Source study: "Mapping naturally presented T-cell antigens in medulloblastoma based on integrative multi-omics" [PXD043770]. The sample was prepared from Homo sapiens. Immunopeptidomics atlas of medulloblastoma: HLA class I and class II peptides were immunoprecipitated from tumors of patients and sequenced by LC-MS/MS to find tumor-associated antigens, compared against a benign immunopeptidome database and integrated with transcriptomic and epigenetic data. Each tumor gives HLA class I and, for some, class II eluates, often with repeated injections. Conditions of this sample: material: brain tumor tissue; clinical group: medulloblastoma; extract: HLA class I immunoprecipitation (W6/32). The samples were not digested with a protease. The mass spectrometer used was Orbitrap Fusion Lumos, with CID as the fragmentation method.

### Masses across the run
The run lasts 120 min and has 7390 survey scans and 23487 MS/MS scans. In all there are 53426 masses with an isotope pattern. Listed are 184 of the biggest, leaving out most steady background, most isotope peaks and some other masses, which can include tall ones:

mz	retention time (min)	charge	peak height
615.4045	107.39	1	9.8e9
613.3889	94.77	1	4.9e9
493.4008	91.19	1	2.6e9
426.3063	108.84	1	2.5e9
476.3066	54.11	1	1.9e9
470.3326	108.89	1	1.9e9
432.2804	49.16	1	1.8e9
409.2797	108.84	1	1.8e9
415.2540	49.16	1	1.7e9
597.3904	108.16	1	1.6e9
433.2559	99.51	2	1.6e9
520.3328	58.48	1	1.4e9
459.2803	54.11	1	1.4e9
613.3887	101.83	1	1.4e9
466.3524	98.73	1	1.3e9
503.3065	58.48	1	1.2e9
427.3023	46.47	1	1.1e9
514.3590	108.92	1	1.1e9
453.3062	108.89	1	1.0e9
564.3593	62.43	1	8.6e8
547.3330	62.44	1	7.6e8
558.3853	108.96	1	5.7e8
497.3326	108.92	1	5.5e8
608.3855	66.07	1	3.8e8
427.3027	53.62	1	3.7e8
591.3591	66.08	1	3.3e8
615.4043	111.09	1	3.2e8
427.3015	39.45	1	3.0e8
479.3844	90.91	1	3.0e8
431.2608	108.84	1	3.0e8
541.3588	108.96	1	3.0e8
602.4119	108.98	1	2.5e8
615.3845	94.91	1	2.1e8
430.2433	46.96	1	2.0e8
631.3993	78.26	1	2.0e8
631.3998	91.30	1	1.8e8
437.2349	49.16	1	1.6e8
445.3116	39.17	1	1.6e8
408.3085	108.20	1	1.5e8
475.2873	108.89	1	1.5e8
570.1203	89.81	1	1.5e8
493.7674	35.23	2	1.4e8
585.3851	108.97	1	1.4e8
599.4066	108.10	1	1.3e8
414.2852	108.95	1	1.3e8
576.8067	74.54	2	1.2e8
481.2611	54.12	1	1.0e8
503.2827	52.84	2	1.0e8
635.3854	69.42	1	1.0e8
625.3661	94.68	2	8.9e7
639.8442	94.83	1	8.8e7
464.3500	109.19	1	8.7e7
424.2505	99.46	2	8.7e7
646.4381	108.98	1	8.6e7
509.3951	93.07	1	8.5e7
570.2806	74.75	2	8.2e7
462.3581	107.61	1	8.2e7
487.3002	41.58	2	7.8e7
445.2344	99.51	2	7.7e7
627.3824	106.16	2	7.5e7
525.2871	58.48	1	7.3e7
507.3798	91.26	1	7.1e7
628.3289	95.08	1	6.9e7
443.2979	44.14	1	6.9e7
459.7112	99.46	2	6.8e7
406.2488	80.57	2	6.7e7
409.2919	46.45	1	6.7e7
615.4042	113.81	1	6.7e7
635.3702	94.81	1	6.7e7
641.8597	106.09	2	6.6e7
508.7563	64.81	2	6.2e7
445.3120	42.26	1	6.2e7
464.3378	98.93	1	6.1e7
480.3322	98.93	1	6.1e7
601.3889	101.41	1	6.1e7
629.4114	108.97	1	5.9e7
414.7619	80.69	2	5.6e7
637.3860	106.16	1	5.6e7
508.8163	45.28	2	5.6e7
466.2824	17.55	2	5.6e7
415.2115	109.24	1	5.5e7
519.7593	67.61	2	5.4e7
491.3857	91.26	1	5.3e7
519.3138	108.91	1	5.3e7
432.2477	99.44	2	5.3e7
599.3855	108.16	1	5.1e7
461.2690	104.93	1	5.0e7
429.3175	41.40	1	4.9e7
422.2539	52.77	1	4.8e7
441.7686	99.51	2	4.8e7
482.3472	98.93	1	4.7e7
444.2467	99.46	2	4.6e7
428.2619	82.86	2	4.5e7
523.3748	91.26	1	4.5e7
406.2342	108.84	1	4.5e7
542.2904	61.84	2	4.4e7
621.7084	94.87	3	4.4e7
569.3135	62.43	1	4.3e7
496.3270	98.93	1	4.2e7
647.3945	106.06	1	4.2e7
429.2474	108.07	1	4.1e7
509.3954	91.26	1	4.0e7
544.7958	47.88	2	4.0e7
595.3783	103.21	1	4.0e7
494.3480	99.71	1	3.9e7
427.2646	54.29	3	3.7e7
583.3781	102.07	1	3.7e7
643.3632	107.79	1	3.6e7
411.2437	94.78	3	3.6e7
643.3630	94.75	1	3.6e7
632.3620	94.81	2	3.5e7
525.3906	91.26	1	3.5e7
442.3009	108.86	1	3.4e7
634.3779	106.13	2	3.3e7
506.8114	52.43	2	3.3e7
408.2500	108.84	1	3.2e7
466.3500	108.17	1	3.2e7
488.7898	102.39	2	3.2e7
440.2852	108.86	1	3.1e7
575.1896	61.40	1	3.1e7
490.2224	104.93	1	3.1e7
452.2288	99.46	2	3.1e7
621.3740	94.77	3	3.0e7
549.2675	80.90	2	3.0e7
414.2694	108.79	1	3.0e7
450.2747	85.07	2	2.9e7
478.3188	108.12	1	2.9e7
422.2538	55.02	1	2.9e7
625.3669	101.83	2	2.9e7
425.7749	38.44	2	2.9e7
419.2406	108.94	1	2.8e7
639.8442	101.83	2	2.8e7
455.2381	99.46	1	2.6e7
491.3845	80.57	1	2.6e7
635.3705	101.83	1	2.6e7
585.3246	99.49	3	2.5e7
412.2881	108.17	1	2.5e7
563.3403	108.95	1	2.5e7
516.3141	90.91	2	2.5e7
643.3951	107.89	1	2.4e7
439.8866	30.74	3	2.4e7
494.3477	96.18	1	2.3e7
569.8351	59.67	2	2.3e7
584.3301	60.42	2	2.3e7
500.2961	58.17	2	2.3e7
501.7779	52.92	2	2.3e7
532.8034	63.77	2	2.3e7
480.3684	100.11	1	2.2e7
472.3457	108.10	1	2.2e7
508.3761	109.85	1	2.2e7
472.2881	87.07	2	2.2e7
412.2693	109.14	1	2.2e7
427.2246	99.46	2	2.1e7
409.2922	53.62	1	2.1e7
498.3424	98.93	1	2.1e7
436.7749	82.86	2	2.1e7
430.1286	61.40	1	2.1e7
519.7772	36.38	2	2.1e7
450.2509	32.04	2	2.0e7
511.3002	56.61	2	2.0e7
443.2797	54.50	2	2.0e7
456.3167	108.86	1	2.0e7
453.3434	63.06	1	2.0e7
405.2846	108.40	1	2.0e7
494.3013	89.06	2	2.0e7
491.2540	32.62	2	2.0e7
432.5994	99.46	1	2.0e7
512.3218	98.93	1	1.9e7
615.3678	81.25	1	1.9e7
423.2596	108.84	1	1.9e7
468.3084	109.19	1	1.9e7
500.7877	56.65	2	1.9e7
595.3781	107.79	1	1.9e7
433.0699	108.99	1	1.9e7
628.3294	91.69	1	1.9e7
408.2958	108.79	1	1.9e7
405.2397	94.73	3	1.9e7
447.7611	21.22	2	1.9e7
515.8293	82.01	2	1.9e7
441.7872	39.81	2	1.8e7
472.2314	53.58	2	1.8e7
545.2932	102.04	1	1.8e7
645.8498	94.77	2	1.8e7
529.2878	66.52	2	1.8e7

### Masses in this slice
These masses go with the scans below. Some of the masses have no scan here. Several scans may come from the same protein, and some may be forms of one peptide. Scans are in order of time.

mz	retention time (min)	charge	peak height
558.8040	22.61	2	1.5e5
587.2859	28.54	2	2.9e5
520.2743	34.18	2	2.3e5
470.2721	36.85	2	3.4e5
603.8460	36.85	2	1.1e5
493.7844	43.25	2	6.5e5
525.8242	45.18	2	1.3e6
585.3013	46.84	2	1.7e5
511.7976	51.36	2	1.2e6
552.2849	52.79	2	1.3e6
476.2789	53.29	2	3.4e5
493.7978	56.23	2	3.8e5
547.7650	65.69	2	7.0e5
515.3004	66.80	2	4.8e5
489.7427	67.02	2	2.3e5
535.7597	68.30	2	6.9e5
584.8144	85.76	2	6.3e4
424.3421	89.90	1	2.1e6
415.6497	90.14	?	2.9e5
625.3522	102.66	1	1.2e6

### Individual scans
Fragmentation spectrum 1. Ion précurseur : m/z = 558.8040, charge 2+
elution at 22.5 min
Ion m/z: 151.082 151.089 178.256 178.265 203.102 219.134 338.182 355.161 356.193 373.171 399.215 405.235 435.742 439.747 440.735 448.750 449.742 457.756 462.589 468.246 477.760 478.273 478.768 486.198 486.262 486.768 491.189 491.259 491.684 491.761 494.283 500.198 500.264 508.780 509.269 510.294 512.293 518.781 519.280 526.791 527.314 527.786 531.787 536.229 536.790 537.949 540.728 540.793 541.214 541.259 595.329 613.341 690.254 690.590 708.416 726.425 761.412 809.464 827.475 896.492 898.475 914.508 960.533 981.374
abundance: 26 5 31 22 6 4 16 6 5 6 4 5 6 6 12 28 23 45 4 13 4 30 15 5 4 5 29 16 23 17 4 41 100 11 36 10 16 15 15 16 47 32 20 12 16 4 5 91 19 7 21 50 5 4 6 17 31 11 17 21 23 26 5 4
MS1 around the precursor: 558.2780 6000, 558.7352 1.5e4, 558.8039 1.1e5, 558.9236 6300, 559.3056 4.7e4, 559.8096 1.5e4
Proposed sequence: TTSTITRHTV
Assignment confidence: near certain, 99%
Assignments:
mz,ion
203.102,b(2)
219.134,y(2)
338.182,y(3)-18
356.193,y(3)
373.171,b(4)-18
405.235,y(7)-18^2
440.735,b(8)-18^2
448.750,y(8)-18^2
449.742,b(8)^2
457.756,y(8)^2
491.259,b(9)-18^2
491.761,b(9)-18^2 13C
494.283,y(4)-18
500.264,b(9)^2
512.293,y(4)
595.329,y(5)-18
613.341,y(5)
708.416,y(6)-18
726.425,y(6)
761.412,b(7)
809.464,y(7)-18
827.475,y(7)
896.492,y(8)-18
898.475,b(8)
914.508,y(8)

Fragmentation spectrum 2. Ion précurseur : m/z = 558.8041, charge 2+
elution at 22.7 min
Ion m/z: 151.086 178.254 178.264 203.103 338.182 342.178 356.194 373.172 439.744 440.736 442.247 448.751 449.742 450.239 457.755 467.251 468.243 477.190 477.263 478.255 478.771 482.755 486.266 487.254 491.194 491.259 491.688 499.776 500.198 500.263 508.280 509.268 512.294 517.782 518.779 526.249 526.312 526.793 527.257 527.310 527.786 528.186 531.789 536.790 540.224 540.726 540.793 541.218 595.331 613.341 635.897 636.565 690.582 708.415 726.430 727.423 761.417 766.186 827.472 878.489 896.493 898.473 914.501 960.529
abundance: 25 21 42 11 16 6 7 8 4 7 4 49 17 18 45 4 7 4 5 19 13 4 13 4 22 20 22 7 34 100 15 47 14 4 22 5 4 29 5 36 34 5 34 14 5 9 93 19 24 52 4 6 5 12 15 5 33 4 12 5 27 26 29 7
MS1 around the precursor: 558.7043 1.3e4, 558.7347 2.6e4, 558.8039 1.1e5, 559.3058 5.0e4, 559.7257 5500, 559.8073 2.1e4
The same precursor as scan 1 and at about the same time. Shared peaks include that scan's b(9)^2, y(3), y(4), y(5), y(6), y(7), y(8) and y(8)^2.
Proposed sequence: TTSTITRHTV
Assignment confidence: near certain, 99%
Assignments:
mz,ion
203.103,b(2)
338.182,y(3)-18
356.194,y(3)
373.172,b(4)-18
440.736,b(8)-18^2
448.751,y(8)-18^2
449.742,b(8)^2
450.239,b(8)^2 13C
457.755,y(8)^2
491.259,b(9)-18^2
500.263,b(9)^2
508.280,y(9)^2
512.294,y(4)
595.331,y(5)-18
613.341,y(5)
708.415,y(6)-18
726.430,y(6)
761.417,b(7)
827.472,y(7)
896.493,y(8)-18
898.473,b(8)
914.501,y(8)

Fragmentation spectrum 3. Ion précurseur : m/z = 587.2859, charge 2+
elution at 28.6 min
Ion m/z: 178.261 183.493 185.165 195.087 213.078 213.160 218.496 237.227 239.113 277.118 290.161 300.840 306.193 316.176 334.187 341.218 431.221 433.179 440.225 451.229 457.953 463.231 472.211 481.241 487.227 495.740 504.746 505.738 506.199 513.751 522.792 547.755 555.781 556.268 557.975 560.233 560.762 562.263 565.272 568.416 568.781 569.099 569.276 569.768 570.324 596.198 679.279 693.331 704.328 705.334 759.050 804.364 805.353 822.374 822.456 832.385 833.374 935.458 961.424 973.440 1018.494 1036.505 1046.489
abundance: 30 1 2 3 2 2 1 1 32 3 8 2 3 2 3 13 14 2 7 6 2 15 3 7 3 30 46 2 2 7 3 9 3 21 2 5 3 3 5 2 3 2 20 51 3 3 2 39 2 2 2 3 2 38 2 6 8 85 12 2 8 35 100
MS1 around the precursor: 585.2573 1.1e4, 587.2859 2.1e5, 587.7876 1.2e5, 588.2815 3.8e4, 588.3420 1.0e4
Proposed sequence: HTLENQREF
Assignment confidence: near certain, 99%
Assignments:
mz,ion
239.113,b(2)
277.118,y(2)-18
334.187,b(3)-18
431.221,b(7)-18^2
440.225,b(7)^2
451.229,y(3)
463.231,b(4)-18
481.241,b(4)
495.740,b(8)-18^2
504.746,b(8)^2
562.263,y(4)-17
693.331,y(5)
705.334,b(6)-18
804.364,y(6)-18
805.353,y(6)-17
822.374,y(6)
935.458,y(7)
1018.494,y(8)-18
1036.505,y(8)

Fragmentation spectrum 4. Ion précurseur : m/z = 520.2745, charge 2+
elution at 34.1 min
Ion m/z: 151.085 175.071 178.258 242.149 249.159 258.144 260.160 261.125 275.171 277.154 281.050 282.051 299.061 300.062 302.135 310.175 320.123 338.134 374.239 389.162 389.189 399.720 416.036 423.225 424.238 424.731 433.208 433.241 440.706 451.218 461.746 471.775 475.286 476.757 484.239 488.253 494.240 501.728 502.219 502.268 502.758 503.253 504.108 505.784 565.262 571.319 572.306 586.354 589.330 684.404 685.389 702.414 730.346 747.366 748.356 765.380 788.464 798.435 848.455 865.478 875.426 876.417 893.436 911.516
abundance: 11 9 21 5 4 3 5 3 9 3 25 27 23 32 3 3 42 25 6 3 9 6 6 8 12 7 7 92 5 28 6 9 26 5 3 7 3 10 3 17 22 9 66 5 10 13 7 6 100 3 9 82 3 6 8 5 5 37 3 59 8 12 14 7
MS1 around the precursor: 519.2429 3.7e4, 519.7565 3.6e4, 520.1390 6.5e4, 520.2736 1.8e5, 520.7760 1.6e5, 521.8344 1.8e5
Proposed sequence: SSYLNTVQK
Assignment confidence: near certain, 99%
Assignments:
mz,ion
175.071,b(2)
249.159,internal YL-28
258.144,y(2)-17
275.171,y(2)
277.154,internal YL
320.123,b(3)-18
338.134,b(3)
374.239,y(3)
423.225,a(4)
424.238,y(7)-18^2
424.731,y(7)-17^2
433.208,b(4)-18
433.241,y(7)^2
451.218,b(4)
475.286,y(4)
476.757,y(8)^2
565.262,b(5)
571.319,y(5)-18
572.306,y(5)-17
589.330,y(5)
684.404,y(6)-18
685.389,y(6)-17
702.414,y(6)
747.366,b(7)-18
748.356,b(7)-17
765.380,b(7)
848.455,y(7)-17
865.478,y(7)
875.426,b(8)-18
876.417,b(8)-17
893.436,b(8)

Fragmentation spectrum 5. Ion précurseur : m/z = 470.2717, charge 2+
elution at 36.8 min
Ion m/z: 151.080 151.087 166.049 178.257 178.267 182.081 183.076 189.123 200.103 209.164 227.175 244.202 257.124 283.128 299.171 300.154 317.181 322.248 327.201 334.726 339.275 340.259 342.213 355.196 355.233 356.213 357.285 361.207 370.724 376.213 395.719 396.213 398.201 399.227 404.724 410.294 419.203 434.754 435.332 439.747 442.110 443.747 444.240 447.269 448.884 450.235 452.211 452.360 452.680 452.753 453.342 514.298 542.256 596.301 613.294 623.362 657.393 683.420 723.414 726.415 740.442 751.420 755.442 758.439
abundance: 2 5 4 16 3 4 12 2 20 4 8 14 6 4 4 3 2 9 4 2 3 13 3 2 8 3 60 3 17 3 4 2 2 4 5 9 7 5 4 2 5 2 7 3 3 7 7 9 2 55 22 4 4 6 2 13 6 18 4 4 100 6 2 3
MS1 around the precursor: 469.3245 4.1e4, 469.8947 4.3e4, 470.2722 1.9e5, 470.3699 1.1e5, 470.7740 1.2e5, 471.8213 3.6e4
Proposed sequence: AQGPLRQGL
Assignment confidence: near certain, 99%
Assignments:
mz,ion
183.076,b(2)-17
189.123,y(2)
200.103,b(2)
257.124,b(3)
299.171,y(3)-18
300.154,y(3)-17
317.181,y(3)
342.213,y(6)^2
370.724,y(7)^2
376.213,b(7)^2
395.719,b(8)-18^2
396.213,b(8)-17^2
404.724,b(8)^2
434.754,y(8)^2
450.235,b(5)-17
623.362,b(6)
683.420,y(6)
723.414,y(7)-17
740.442,y(7)
751.420,b(7)

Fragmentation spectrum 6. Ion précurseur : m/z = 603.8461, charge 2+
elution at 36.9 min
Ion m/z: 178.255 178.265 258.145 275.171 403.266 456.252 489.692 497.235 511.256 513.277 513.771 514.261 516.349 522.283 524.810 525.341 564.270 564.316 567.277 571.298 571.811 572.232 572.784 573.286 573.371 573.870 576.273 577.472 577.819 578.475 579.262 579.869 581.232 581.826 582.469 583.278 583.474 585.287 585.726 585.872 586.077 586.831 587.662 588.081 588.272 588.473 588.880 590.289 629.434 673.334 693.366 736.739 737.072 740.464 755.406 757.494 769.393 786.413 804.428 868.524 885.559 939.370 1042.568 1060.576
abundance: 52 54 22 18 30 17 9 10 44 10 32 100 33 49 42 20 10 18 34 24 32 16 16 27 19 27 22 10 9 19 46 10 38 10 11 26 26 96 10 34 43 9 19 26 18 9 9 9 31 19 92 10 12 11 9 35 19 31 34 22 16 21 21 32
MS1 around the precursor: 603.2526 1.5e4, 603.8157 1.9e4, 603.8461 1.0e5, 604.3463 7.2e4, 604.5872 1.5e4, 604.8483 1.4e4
Proposed sequence: GTYQQLLKQK
Assignment confidence: near certain, 99%
Assignments:
mz,ion
258.145,y(2)-17
275.171,y(2)
403.266,y(3)
516.349,y(4)
522.283,b(9)-17^2
524.810,y(8)^2
629.434,y(5)
673.334,b(6)-18
740.464,y(6)-17
757.494,y(6)
786.413,b(7)-18
804.428,b(7)
868.524,y(7)-17
885.559,y(7)
1042.568,b(9)-18
1060.576,b(9)

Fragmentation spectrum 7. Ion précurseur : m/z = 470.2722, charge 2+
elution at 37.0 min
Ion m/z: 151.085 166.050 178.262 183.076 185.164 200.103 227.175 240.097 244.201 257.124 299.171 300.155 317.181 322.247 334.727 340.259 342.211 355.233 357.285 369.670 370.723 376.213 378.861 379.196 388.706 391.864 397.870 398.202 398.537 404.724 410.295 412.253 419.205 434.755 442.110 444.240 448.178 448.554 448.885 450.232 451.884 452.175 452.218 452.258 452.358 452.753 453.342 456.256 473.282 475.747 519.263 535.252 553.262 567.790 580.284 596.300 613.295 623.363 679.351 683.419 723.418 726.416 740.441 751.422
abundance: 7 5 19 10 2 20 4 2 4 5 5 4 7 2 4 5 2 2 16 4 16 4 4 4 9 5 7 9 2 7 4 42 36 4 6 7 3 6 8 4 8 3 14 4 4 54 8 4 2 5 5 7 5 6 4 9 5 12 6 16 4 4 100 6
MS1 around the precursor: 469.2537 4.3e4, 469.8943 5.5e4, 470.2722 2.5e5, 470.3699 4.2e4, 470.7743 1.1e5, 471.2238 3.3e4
Same precursor as scan 5 and at about the same time. The peaks in common include that scan's b(7)^2, b(8)^2, y(3), y(6), y(6)^2, y(7), y(7)^2 and y(8)^2.
Proposed sequence: AQGPLRQGL
Assignment confidence: near certain, 99%
Assignments:
mz,ion
183.076,b(2)-17
200.103,b(2)
240.097,b(3)-17
257.124,b(3)
299.171,y(3)-18
300.155,y(3)-17
317.181,y(3)
342.211,y(6)^2
370.723,y(7)^2
376.213,b(7)^2
404.724,b(8)^2
434.755,y(8)^2
450.232,b(5)-17
456.256,y(4)-17
473.282,y(4)
623.363,b(6)
683.419,y(6)
723.418,y(7)-17
740.441,y(7)
751.422,b(7)

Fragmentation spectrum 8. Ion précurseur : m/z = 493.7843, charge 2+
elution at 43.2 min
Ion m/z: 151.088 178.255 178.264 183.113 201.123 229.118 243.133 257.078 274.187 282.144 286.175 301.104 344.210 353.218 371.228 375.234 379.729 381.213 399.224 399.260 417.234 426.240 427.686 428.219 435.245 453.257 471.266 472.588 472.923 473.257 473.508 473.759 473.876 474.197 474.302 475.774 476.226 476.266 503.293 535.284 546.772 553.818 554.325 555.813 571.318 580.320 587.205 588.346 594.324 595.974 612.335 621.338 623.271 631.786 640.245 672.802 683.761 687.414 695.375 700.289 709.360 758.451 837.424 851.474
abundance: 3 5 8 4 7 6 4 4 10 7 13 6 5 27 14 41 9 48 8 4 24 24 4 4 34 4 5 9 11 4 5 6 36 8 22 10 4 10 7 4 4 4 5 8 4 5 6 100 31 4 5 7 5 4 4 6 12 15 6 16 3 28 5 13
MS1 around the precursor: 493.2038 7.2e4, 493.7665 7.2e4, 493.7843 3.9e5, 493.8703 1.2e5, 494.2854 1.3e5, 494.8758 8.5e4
Proposed sequence: EVAVNVTRV
Assignment confidence: near certain, 99%
Assignments:
mz,ion
201.123,a(2)
229.118,b(2)
274.187,y(2)
282.144,b(3)-18
344.210,y(6)^2
371.228,a(4)
375.234,y(3)
379.729,y(7)^2
381.213,b(4)-18
399.224,b(4)
426.240,b(8)-18^2
435.245,b(8)^2
471.266,internal NVTR
474.302,y(4)
571.318,y(5)-17
588.346,y(5)
594.324,b(6)-18
612.335,b(6)
687.414,y(6)
695.375,b(7)-18
758.451,y(7)
851.474,b(8)-18

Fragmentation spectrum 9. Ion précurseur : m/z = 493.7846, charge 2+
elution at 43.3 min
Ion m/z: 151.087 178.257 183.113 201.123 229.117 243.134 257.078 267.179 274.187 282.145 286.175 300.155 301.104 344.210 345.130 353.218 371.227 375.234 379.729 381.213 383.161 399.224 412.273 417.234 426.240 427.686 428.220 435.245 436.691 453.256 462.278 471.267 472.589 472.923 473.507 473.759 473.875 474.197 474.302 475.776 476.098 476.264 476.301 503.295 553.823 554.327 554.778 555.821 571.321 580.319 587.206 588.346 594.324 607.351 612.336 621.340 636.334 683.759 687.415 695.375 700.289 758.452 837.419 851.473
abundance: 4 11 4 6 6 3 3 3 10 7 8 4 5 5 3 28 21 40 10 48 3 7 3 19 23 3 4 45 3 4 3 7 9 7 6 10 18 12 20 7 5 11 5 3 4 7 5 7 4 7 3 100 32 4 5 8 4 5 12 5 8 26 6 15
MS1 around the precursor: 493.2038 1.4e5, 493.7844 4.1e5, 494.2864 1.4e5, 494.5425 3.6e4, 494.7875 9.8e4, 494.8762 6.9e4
Same precursor as scan 8 and at about the same time. The peaks in common include that scan's y(2), y(3), y(4), y(5), y(6), y(6)^2, y(7) and y(7)^2.
Proposed sequence: EVAVNVTRV
Assignment confidence: near certain, 99%
Assignments:
mz,ion
201.123,a(2)
229.117,b(2)
274.187,y(2)
282.145,b(3)-18
300.155,b(3)
344.210,y(6)^2
371.227,a(4)
375.234,y(3)
379.729,y(7)^2
381.213,b(4)-18
399.224,b(4)
426.240,b(8)-18^2
435.245,b(8)^2
471.267,internal NVTR
474.302,y(4)
571.321,y(5)-17
588.346,y(5)
594.324,b(6)-18
612.336,b(6)
687.415,y(6)
695.375,b(7)-18
758.452,y(7)
851.473,b(8)-18

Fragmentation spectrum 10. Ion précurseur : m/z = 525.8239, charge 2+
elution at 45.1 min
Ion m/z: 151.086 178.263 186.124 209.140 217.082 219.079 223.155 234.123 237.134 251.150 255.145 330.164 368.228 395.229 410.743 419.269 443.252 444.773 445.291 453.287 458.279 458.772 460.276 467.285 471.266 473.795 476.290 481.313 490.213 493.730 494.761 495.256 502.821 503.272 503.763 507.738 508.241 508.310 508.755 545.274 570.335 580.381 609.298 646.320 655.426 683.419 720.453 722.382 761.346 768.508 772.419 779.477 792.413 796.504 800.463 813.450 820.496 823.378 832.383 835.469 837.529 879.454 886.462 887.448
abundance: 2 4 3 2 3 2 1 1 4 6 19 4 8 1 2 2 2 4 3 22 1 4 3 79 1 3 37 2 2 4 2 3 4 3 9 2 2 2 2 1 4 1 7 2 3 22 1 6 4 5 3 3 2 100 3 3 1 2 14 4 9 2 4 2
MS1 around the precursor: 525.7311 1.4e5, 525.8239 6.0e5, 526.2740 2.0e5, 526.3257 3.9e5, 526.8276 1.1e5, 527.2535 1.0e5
Proposed sequence: NVTRVIIHV
Assignment confidence: near certain, 99%
Assignments:
mz,ion
186.124,a(2)
223.155,internal IH-28
237.134,y(2)-18
251.150,internal IH
255.145,y(2)
368.228,y(3)
419.269,y(7)^2
458.279,b(8)-18^2
458.772,b(8)-17^2
467.285,b(8)^2
471.266,b(4)
481.313,y(4)
570.335,b(5)
580.381,y(5)
655.426,a(6)
683.419,b(6)
768.508,a(7)
779.477,b(7)-17
796.504,b(7)
820.496,y(7)-17
837.529,y(7)
Looks chimeric with: SEIINSKNF [z=2] - b(2) 217.082, b(3) 330.164, b(4) 443.252, y(4) 495.256, y(5) 609.298, y(6) 722.382, b(7) 772.419, y(7) 835.469, b(8) 886.462

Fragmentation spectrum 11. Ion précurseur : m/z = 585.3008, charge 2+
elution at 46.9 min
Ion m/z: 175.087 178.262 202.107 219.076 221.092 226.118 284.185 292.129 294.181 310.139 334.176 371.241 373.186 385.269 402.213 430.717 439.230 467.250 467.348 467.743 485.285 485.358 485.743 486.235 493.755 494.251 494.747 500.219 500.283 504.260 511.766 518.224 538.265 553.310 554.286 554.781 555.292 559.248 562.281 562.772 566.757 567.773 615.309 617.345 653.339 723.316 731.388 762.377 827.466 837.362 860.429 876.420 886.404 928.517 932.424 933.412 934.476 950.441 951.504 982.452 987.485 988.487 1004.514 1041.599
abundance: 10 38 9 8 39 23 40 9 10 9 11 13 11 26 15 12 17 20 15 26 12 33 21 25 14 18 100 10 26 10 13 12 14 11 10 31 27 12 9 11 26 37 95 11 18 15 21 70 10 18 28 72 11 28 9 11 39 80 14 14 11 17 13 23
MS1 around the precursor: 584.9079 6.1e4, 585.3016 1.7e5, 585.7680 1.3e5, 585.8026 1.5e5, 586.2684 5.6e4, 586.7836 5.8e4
Proposed sequence: RTIEDFNKF
Assignment confidence: near certain, 99%
Assignments:
mz,ion
294.181,y(2)
371.241,b(3)
493.755,b(8)-18^2
494.251,b(8)-17^2
500.283,b(4)
538.265,y(4)-17
555.292,y(4)
615.309,b(5)
762.377,b(6)
876.420,b(7)
987.485,b(8)-17
1004.514,b(8)

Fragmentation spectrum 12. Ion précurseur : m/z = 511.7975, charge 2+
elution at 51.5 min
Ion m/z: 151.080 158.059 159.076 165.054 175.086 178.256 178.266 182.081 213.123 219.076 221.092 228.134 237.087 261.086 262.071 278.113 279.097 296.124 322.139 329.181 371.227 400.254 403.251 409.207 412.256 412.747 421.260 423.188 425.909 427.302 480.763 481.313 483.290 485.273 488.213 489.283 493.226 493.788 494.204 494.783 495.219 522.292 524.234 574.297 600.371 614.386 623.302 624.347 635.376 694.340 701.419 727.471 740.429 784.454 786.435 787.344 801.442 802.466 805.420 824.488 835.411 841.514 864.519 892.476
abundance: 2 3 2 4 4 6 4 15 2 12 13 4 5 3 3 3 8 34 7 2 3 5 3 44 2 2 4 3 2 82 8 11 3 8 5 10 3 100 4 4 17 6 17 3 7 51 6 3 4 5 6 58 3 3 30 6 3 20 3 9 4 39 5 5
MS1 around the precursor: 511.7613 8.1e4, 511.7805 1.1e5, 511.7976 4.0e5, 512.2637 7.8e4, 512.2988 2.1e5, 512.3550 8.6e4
Proposed sequence: GTTKIIINY
Assignment confidence: near certain, 99%
Assignments:
mz,ion
159.076,b(2)
182.081,y(1)
278.113,y(2)-18
279.097,y(2)-17
296.124,y(2)
409.207,y(3)
412.256,b(8)-18^2
412.747,b(8)-17^2
421.260,b(8)^2
483.290,y(8)^2
522.292,y(4)
614.386,b(6)
635.376,y(5)
727.471,b(7)
824.488,b(8)-17
841.514,b(8)
864.519,y(7)

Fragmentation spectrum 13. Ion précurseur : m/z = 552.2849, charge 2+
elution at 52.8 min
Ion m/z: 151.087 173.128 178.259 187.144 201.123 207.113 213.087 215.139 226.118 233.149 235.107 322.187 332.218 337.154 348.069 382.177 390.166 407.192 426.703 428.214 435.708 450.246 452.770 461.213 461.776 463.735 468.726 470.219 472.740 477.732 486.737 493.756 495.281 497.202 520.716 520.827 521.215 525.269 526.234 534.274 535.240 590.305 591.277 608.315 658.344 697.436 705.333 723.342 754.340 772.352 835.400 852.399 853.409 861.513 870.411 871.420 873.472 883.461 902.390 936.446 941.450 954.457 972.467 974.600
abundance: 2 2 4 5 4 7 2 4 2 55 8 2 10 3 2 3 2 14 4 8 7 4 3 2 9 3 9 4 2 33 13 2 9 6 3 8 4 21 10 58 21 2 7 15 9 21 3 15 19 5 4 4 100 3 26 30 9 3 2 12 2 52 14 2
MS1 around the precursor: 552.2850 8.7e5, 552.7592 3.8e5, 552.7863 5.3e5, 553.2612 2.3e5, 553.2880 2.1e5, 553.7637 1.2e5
Proposed sequence: ETSKYYVTI
Assignment confidence: near certain, 99%
Assignments:
mz,ion
173.128,internal VT-28
201.123,internal VT
213.087,b(2)-18
215.139,y(2)-18
233.149,y(2)
332.218,y(3)
428.214,b(4)-18
477.732,b(8)-18^2
486.737,b(8)^2
495.281,y(4)
591.277,b(5)-18
658.344,y(5)
754.340,b(6)-18
772.352,b(6)
853.409,b(7)-18
871.420,b(7)
873.472,y(7)
954.457,b(8)-18
972.467,b(8)

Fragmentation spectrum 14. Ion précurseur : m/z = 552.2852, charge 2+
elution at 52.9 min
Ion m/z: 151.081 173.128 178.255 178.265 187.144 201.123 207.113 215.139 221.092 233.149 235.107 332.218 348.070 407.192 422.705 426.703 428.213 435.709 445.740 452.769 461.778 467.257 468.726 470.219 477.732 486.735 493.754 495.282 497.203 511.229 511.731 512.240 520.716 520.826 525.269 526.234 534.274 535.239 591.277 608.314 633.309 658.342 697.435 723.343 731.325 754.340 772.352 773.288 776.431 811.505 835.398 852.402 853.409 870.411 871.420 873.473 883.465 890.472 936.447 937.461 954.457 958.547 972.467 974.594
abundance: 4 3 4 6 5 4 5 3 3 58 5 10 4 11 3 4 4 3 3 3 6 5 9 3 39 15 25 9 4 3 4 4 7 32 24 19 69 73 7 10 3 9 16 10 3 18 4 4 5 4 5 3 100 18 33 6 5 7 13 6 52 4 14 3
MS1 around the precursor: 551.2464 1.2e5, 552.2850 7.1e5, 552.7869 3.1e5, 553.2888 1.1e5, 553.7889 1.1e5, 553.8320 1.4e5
Same precursor as scan 13 and at about the same time. Shared peaks include that scan's b(7), b(8), b(8)^2, y(2), y(3), y(4), y(5) and y(7).
Proposed sequence: ETSKYYVTI
Assignment confidence: near certain, 99%
Assignments:
mz,ion
173.128,internal VT-28
201.123,internal VT
215.139,y(2)-18
233.149,y(2)
332.218,y(3)
428.213,b(4)-18
477.732,b(8)-18^2
486.735,b(8)^2
495.282,y(4)
591.277,b(5)-18
658.342,y(5)
754.340,b(6)-18
772.352,b(6)
853.409,b(7)-18
871.420,b(7)
873.473,y(7)
954.457,b(8)-18
972.467,b(8)

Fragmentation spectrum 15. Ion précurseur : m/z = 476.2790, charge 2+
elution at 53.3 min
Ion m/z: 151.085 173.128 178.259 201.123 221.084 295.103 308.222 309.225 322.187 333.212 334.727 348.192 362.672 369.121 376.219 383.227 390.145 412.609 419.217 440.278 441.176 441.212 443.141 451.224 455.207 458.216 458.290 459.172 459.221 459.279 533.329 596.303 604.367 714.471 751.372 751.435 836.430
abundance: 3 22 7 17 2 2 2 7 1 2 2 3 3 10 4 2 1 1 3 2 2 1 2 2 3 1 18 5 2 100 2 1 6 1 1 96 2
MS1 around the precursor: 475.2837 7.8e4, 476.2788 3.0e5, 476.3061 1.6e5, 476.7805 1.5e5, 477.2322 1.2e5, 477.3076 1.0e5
Proposed sequence: SLFGTIVSK
Assignment confidence: likely, 75%
Assignments:
mz,ion
173.128,a(2)
201.123,b(2)
333.212,y(3)
348.192,b(3)
376.219,y(7)^2
604.367,y(6)
751.435,y(7)

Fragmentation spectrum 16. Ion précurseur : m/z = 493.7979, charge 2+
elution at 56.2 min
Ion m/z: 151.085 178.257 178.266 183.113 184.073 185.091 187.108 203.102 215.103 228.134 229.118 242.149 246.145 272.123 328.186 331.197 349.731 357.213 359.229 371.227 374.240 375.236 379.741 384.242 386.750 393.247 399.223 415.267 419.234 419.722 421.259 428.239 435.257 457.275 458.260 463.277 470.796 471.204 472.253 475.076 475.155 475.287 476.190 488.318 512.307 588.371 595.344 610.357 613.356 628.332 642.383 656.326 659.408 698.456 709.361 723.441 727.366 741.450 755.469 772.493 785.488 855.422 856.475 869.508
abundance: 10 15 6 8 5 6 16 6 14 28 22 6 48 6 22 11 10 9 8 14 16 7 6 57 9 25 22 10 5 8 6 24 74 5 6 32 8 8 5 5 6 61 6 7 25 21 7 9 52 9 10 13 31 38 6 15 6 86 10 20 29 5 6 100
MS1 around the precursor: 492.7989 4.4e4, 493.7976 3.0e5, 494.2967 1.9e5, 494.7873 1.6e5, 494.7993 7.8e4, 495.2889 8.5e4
Proposed sequence: DVIALTKQV
Assignment confidence: near certain, 99%
Assignments:
mz,ion
187.108,a(2)
215.103,b(2)
228.134,y(2)-18
229.118,y(2)-17
246.145,y(2)
328.186,b(3)
357.213,y(3)-17
371.227,b(7)^2
374.240,y(3)
386.750,y(7)^2
399.223,b(4)
435.257,b(8)^2
457.275,y(4)-18
458.260,y(4)-17
475.287,y(4)
512.307,b(5)
588.371,y(5)
595.344,b(6)-18
613.356,b(6)
642.383,y(6)-17
659.408,y(6)
723.441,b(7)-18
741.450,b(7)
755.469,y(7)-17
772.493,y(7)
869.508,b(8)

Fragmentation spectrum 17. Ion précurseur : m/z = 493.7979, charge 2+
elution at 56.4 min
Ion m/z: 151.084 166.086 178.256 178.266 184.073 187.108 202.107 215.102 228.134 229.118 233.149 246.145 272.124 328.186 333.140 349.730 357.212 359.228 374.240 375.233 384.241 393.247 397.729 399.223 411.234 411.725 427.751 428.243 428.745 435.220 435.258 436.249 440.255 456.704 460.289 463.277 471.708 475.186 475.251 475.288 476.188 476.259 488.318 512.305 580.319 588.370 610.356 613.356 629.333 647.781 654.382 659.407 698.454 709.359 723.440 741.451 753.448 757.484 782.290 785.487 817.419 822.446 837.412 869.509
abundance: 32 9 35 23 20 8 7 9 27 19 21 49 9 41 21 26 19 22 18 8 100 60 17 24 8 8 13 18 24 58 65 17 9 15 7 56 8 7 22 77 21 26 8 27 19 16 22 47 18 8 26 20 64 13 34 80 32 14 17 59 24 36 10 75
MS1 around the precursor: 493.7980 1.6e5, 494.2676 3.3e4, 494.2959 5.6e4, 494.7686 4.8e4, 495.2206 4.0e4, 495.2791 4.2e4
Same precursor as scan 16 and at about the same time. Recurring here: that scan's b(7), b(8), b(8)^2, y(2), y(3), y(4), y(5) and y(6).
Proposed sequence: DVIALTKQV
Assignment confidence: near certain, 99%
Assignments:
mz,ion
187.108,a(2)
215.102,b(2)
228.134,y(2)-18
229.118,y(2)-17
246.145,y(2)
328.186,b(3)
357.212,y(3)-17
374.240,y(3)
399.223,b(4)
435.258,b(8)^2
475.288,y(4)
512.305,b(5)
588.370,y(5)
613.356,b(6)
659.407,y(6)
723.440,b(7)-18
741.451,b(7)
869.509,b(8)

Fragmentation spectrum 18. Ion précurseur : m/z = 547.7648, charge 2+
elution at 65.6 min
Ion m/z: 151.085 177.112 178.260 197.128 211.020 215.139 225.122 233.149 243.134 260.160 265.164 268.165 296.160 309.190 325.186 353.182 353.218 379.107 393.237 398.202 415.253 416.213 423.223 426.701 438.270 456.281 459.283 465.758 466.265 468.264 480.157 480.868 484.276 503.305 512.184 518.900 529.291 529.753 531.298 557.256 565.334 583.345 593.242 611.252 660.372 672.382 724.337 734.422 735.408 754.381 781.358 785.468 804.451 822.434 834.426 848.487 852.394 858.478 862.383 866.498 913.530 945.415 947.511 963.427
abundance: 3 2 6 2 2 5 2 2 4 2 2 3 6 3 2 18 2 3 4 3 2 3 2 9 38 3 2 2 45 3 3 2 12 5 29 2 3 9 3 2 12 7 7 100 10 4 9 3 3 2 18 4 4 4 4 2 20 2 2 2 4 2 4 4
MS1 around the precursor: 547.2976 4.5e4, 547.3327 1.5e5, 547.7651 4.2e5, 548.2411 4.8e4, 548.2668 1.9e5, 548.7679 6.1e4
Proposed sequence: EIQLVSCCLS
Assignment confidence: very likely, 90%
Assignments:
mz,ion
215.139,a(2)
225.122,b(2)-18
243.134,b(2)
353.182,b(3)-18
456.281,a(4)
466.265,b(4)-18
484.276,b(4)
512.184,y(5)
565.334,b(5)-18
583.345,b(5)
593.242,y(6)-18
611.252,y(6)
724.337,y(7)
852.394,y(8)

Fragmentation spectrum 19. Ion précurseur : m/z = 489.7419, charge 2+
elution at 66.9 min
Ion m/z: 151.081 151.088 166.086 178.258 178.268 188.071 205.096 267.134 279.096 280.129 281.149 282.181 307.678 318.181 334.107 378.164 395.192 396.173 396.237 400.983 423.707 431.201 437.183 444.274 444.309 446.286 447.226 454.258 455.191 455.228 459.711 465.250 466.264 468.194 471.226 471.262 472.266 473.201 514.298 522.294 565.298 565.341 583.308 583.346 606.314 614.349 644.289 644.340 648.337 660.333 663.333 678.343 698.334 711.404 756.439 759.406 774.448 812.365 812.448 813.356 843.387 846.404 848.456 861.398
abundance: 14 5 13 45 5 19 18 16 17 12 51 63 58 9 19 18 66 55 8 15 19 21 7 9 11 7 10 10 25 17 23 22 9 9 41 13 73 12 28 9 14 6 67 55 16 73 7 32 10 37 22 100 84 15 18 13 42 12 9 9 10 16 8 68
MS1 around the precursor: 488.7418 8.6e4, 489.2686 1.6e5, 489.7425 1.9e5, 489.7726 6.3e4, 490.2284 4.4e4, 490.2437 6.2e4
Proposed sequence: ESVGPIDYV
Assignment confidence: near certain, 99%
Assignments:
mz,ion
281.149,y(2)
378.164,y(3)-18
396.173,y(3)
565.298,b(6)-18
583.308,b(6)
606.314,y(5)
663.333,y(6)
698.334,b(7)
843.387,b(8)-18
861.398,b(8)
Looks chimeric with: VTVPSVQTF [z=2] - y(1) 166.086, y(2) 267.134, y(3) 395.192, b(6) 583.346, y(6) 678.343, b(7) 711.404, b(8) 812.448

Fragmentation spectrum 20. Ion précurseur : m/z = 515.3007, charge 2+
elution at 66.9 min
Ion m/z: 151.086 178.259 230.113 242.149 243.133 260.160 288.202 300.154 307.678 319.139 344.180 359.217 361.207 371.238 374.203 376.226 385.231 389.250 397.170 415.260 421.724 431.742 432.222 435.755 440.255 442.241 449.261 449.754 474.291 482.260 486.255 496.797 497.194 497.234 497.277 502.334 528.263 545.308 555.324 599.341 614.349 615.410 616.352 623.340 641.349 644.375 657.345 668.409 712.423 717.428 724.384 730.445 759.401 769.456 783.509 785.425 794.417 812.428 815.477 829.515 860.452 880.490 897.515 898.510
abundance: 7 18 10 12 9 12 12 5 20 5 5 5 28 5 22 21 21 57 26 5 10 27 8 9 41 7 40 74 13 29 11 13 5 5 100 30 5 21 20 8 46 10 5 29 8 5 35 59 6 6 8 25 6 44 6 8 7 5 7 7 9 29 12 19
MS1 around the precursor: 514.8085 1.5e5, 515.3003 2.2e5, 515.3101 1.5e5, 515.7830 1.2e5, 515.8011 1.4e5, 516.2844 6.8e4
Proposed sequence: EAVDLITRL
Assignment confidence: near certain, 99%
Assignments:
mz,ion
288.202,y(2)
300.154,b(3)
371.238,y(3)-18
389.250,y(3)
397.170,b(4)-18
415.260,y(7)^2
449.754,b(8)^2
502.334,y(4)
528.263,b(5)
623.340,b(6)-18
641.349,b(6)
724.384,b(7)-18
730.445,y(6)
829.515,y(7)
880.490,b(8)-18
Looks chimeric with: GLTDVILYH [z=2] - y(2) 319.139, y(3) 432.222, b(5) 486.255, y(4) 545.308, b(6) 599.341, y(5) 644.375, b(7) 712.423, y(6) 759.401, y(7) 860.452

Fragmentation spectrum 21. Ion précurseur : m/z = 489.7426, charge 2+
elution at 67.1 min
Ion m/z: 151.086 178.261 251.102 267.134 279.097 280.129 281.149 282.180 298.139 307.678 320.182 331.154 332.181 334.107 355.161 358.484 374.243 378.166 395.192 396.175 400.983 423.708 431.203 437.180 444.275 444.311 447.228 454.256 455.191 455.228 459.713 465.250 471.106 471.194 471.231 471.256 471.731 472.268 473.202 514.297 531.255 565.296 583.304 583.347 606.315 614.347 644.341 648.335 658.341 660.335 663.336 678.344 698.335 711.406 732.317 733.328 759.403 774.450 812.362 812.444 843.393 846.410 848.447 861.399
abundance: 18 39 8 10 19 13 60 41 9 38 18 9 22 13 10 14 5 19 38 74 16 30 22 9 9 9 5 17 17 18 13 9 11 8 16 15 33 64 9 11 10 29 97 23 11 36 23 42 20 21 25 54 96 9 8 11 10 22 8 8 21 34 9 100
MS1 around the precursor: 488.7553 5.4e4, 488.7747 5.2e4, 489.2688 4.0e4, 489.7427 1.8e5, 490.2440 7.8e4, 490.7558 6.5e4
The same precursor as scan 19 and at about the same time. The peaks in common include scan 19's b(6), b(7), b(8), y(2), y(3), y(5) and y(6).
Proposed sequence: ESVGPIDYV
Assignment confidence: near certain, 99%
Assignments:
mz,ion
281.149,y(2)
298.139,b(3)-18
355.161,b(4)-18
378.166,y(3)-18
396.175,y(3)
565.296,b(6)-18
583.304,b(6)
606.315,y(5)
663.336,y(6)
698.335,b(7)
843.393,b(8)-18
861.399,b(8)
Looks chimeric with: VTVPSVQTF [z=2] - y(2) 267.134, y(3) 395.192, b(6) 583.347, y(6) 678.344, b(7) 711.406

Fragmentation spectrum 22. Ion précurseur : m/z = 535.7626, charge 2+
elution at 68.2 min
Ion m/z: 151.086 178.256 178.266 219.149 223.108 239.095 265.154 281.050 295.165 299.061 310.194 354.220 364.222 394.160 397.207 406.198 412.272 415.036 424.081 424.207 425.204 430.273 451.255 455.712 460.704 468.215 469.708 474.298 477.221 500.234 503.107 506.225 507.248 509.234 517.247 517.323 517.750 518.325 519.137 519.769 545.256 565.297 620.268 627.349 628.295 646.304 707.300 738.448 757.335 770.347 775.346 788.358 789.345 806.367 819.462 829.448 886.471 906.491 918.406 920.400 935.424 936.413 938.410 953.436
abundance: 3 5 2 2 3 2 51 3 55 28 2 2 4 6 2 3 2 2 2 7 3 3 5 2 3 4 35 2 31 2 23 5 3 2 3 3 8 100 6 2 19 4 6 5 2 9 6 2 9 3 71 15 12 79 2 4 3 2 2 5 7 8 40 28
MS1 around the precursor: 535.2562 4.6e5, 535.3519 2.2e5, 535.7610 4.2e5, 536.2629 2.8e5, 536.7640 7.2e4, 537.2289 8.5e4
Proposed sequence: ETFQNSVFV
Assignment confidence: near certain, 99%
Assignments:
mz,ion
265.154,y(2)
364.222,y(3)
451.255,y(4)
506.225,b(4)
565.297,y(5)
620.268,b(5)
707.300,b(6)
788.358,b(7)-18
789.345,b(7)-17
806.367,b(7)
935.424,b(8)-18
936.413,b(8)-17
953.436,b(8)
Looks chimeric with: QTSDITEYL [z=2] - y(2) 295.165, y(3) 424.207, b(5) 545.256, b(6) 646.304, b(7) 775.346, b(8) 938.410

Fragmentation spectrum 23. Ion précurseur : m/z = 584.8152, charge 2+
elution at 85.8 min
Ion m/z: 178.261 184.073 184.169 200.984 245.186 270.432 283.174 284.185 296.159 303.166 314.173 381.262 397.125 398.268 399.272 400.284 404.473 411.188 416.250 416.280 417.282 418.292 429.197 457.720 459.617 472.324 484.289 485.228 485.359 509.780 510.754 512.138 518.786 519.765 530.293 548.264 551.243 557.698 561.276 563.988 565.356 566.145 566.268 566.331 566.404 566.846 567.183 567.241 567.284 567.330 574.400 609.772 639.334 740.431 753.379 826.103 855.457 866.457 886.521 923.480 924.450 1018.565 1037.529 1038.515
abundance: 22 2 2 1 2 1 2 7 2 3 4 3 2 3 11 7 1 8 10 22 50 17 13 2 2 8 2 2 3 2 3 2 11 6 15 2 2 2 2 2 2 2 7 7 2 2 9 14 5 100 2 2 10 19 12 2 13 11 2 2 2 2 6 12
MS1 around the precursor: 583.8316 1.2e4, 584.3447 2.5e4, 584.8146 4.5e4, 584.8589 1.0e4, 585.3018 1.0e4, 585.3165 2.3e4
Proposed sequence: EAIDPLNLGNI
Assignment confidence: near certain, 99%
Assignments:
mz,ion
296.159,b(3)-18
303.166,y(3)
314.173,b(3)
411.188,b(4)-18
416.250,y(4)
429.197,b(4)
530.293,y(5)
639.334,b(6)
740.431,y(7)
753.379,b(7)
855.457,y(8)
866.457,b(8)
923.480,b(9)
1037.529,b(10)

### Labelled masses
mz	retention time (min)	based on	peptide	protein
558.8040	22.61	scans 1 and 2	TTSTITRHTV	LRP1
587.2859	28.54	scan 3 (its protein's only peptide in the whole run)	HTLENQREF	PLXNB2 (rests on one peptide)
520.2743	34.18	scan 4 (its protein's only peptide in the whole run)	SSYLNTVQK	KLHL28 (rests on one peptide)
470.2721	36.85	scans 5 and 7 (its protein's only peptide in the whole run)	AQGPLRQGL	PXDC1 (rests on one peptide)
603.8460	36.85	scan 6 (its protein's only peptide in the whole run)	GTYQQLLKQK	GASK1B (rests on one peptide)
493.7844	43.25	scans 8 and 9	EVAVNVTRV	DOCK9
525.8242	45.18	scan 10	NVTRVIIHV	DOCK9
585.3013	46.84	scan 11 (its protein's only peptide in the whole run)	RTIEDFNKF	PHF23 (rests on one peptide)
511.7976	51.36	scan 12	GTTKIIINY	ZEB1
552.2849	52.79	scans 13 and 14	ETSKYYVTI	EEF1A1 (or a close relative)
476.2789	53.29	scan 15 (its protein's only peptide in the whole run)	SLFGTIVSK (uncertain)	ZNF879, if the peptide is right (rests on one peptide)
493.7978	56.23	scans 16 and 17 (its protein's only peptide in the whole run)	DVIALTKQV	BORCS7 (rests on one peptide)
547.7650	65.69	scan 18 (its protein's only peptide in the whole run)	EIQLVSCCLS	NLRC4 (rests on one peptide)
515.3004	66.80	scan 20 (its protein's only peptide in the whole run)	EAVDLITRL	MRPL27 (rests on one peptide)
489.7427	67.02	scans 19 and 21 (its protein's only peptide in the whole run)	ESVGPIDYV	INPP5F (rests on one peptide)
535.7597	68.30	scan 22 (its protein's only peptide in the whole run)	ETFQNSVFV	SCD (rests on one peptide)
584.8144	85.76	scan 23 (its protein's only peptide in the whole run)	EAIDPLNLGNI	L3MBTL2 (rests on one peptide)
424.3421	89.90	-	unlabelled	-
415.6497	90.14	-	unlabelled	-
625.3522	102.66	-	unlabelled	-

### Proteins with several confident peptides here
- Scans 8, 9 and 10: 2 peptides of Dedicator of cytokinesis protein 9 (DOCK9, Q9BZ29). These scans cover residues 886-898 of its 2069 residues.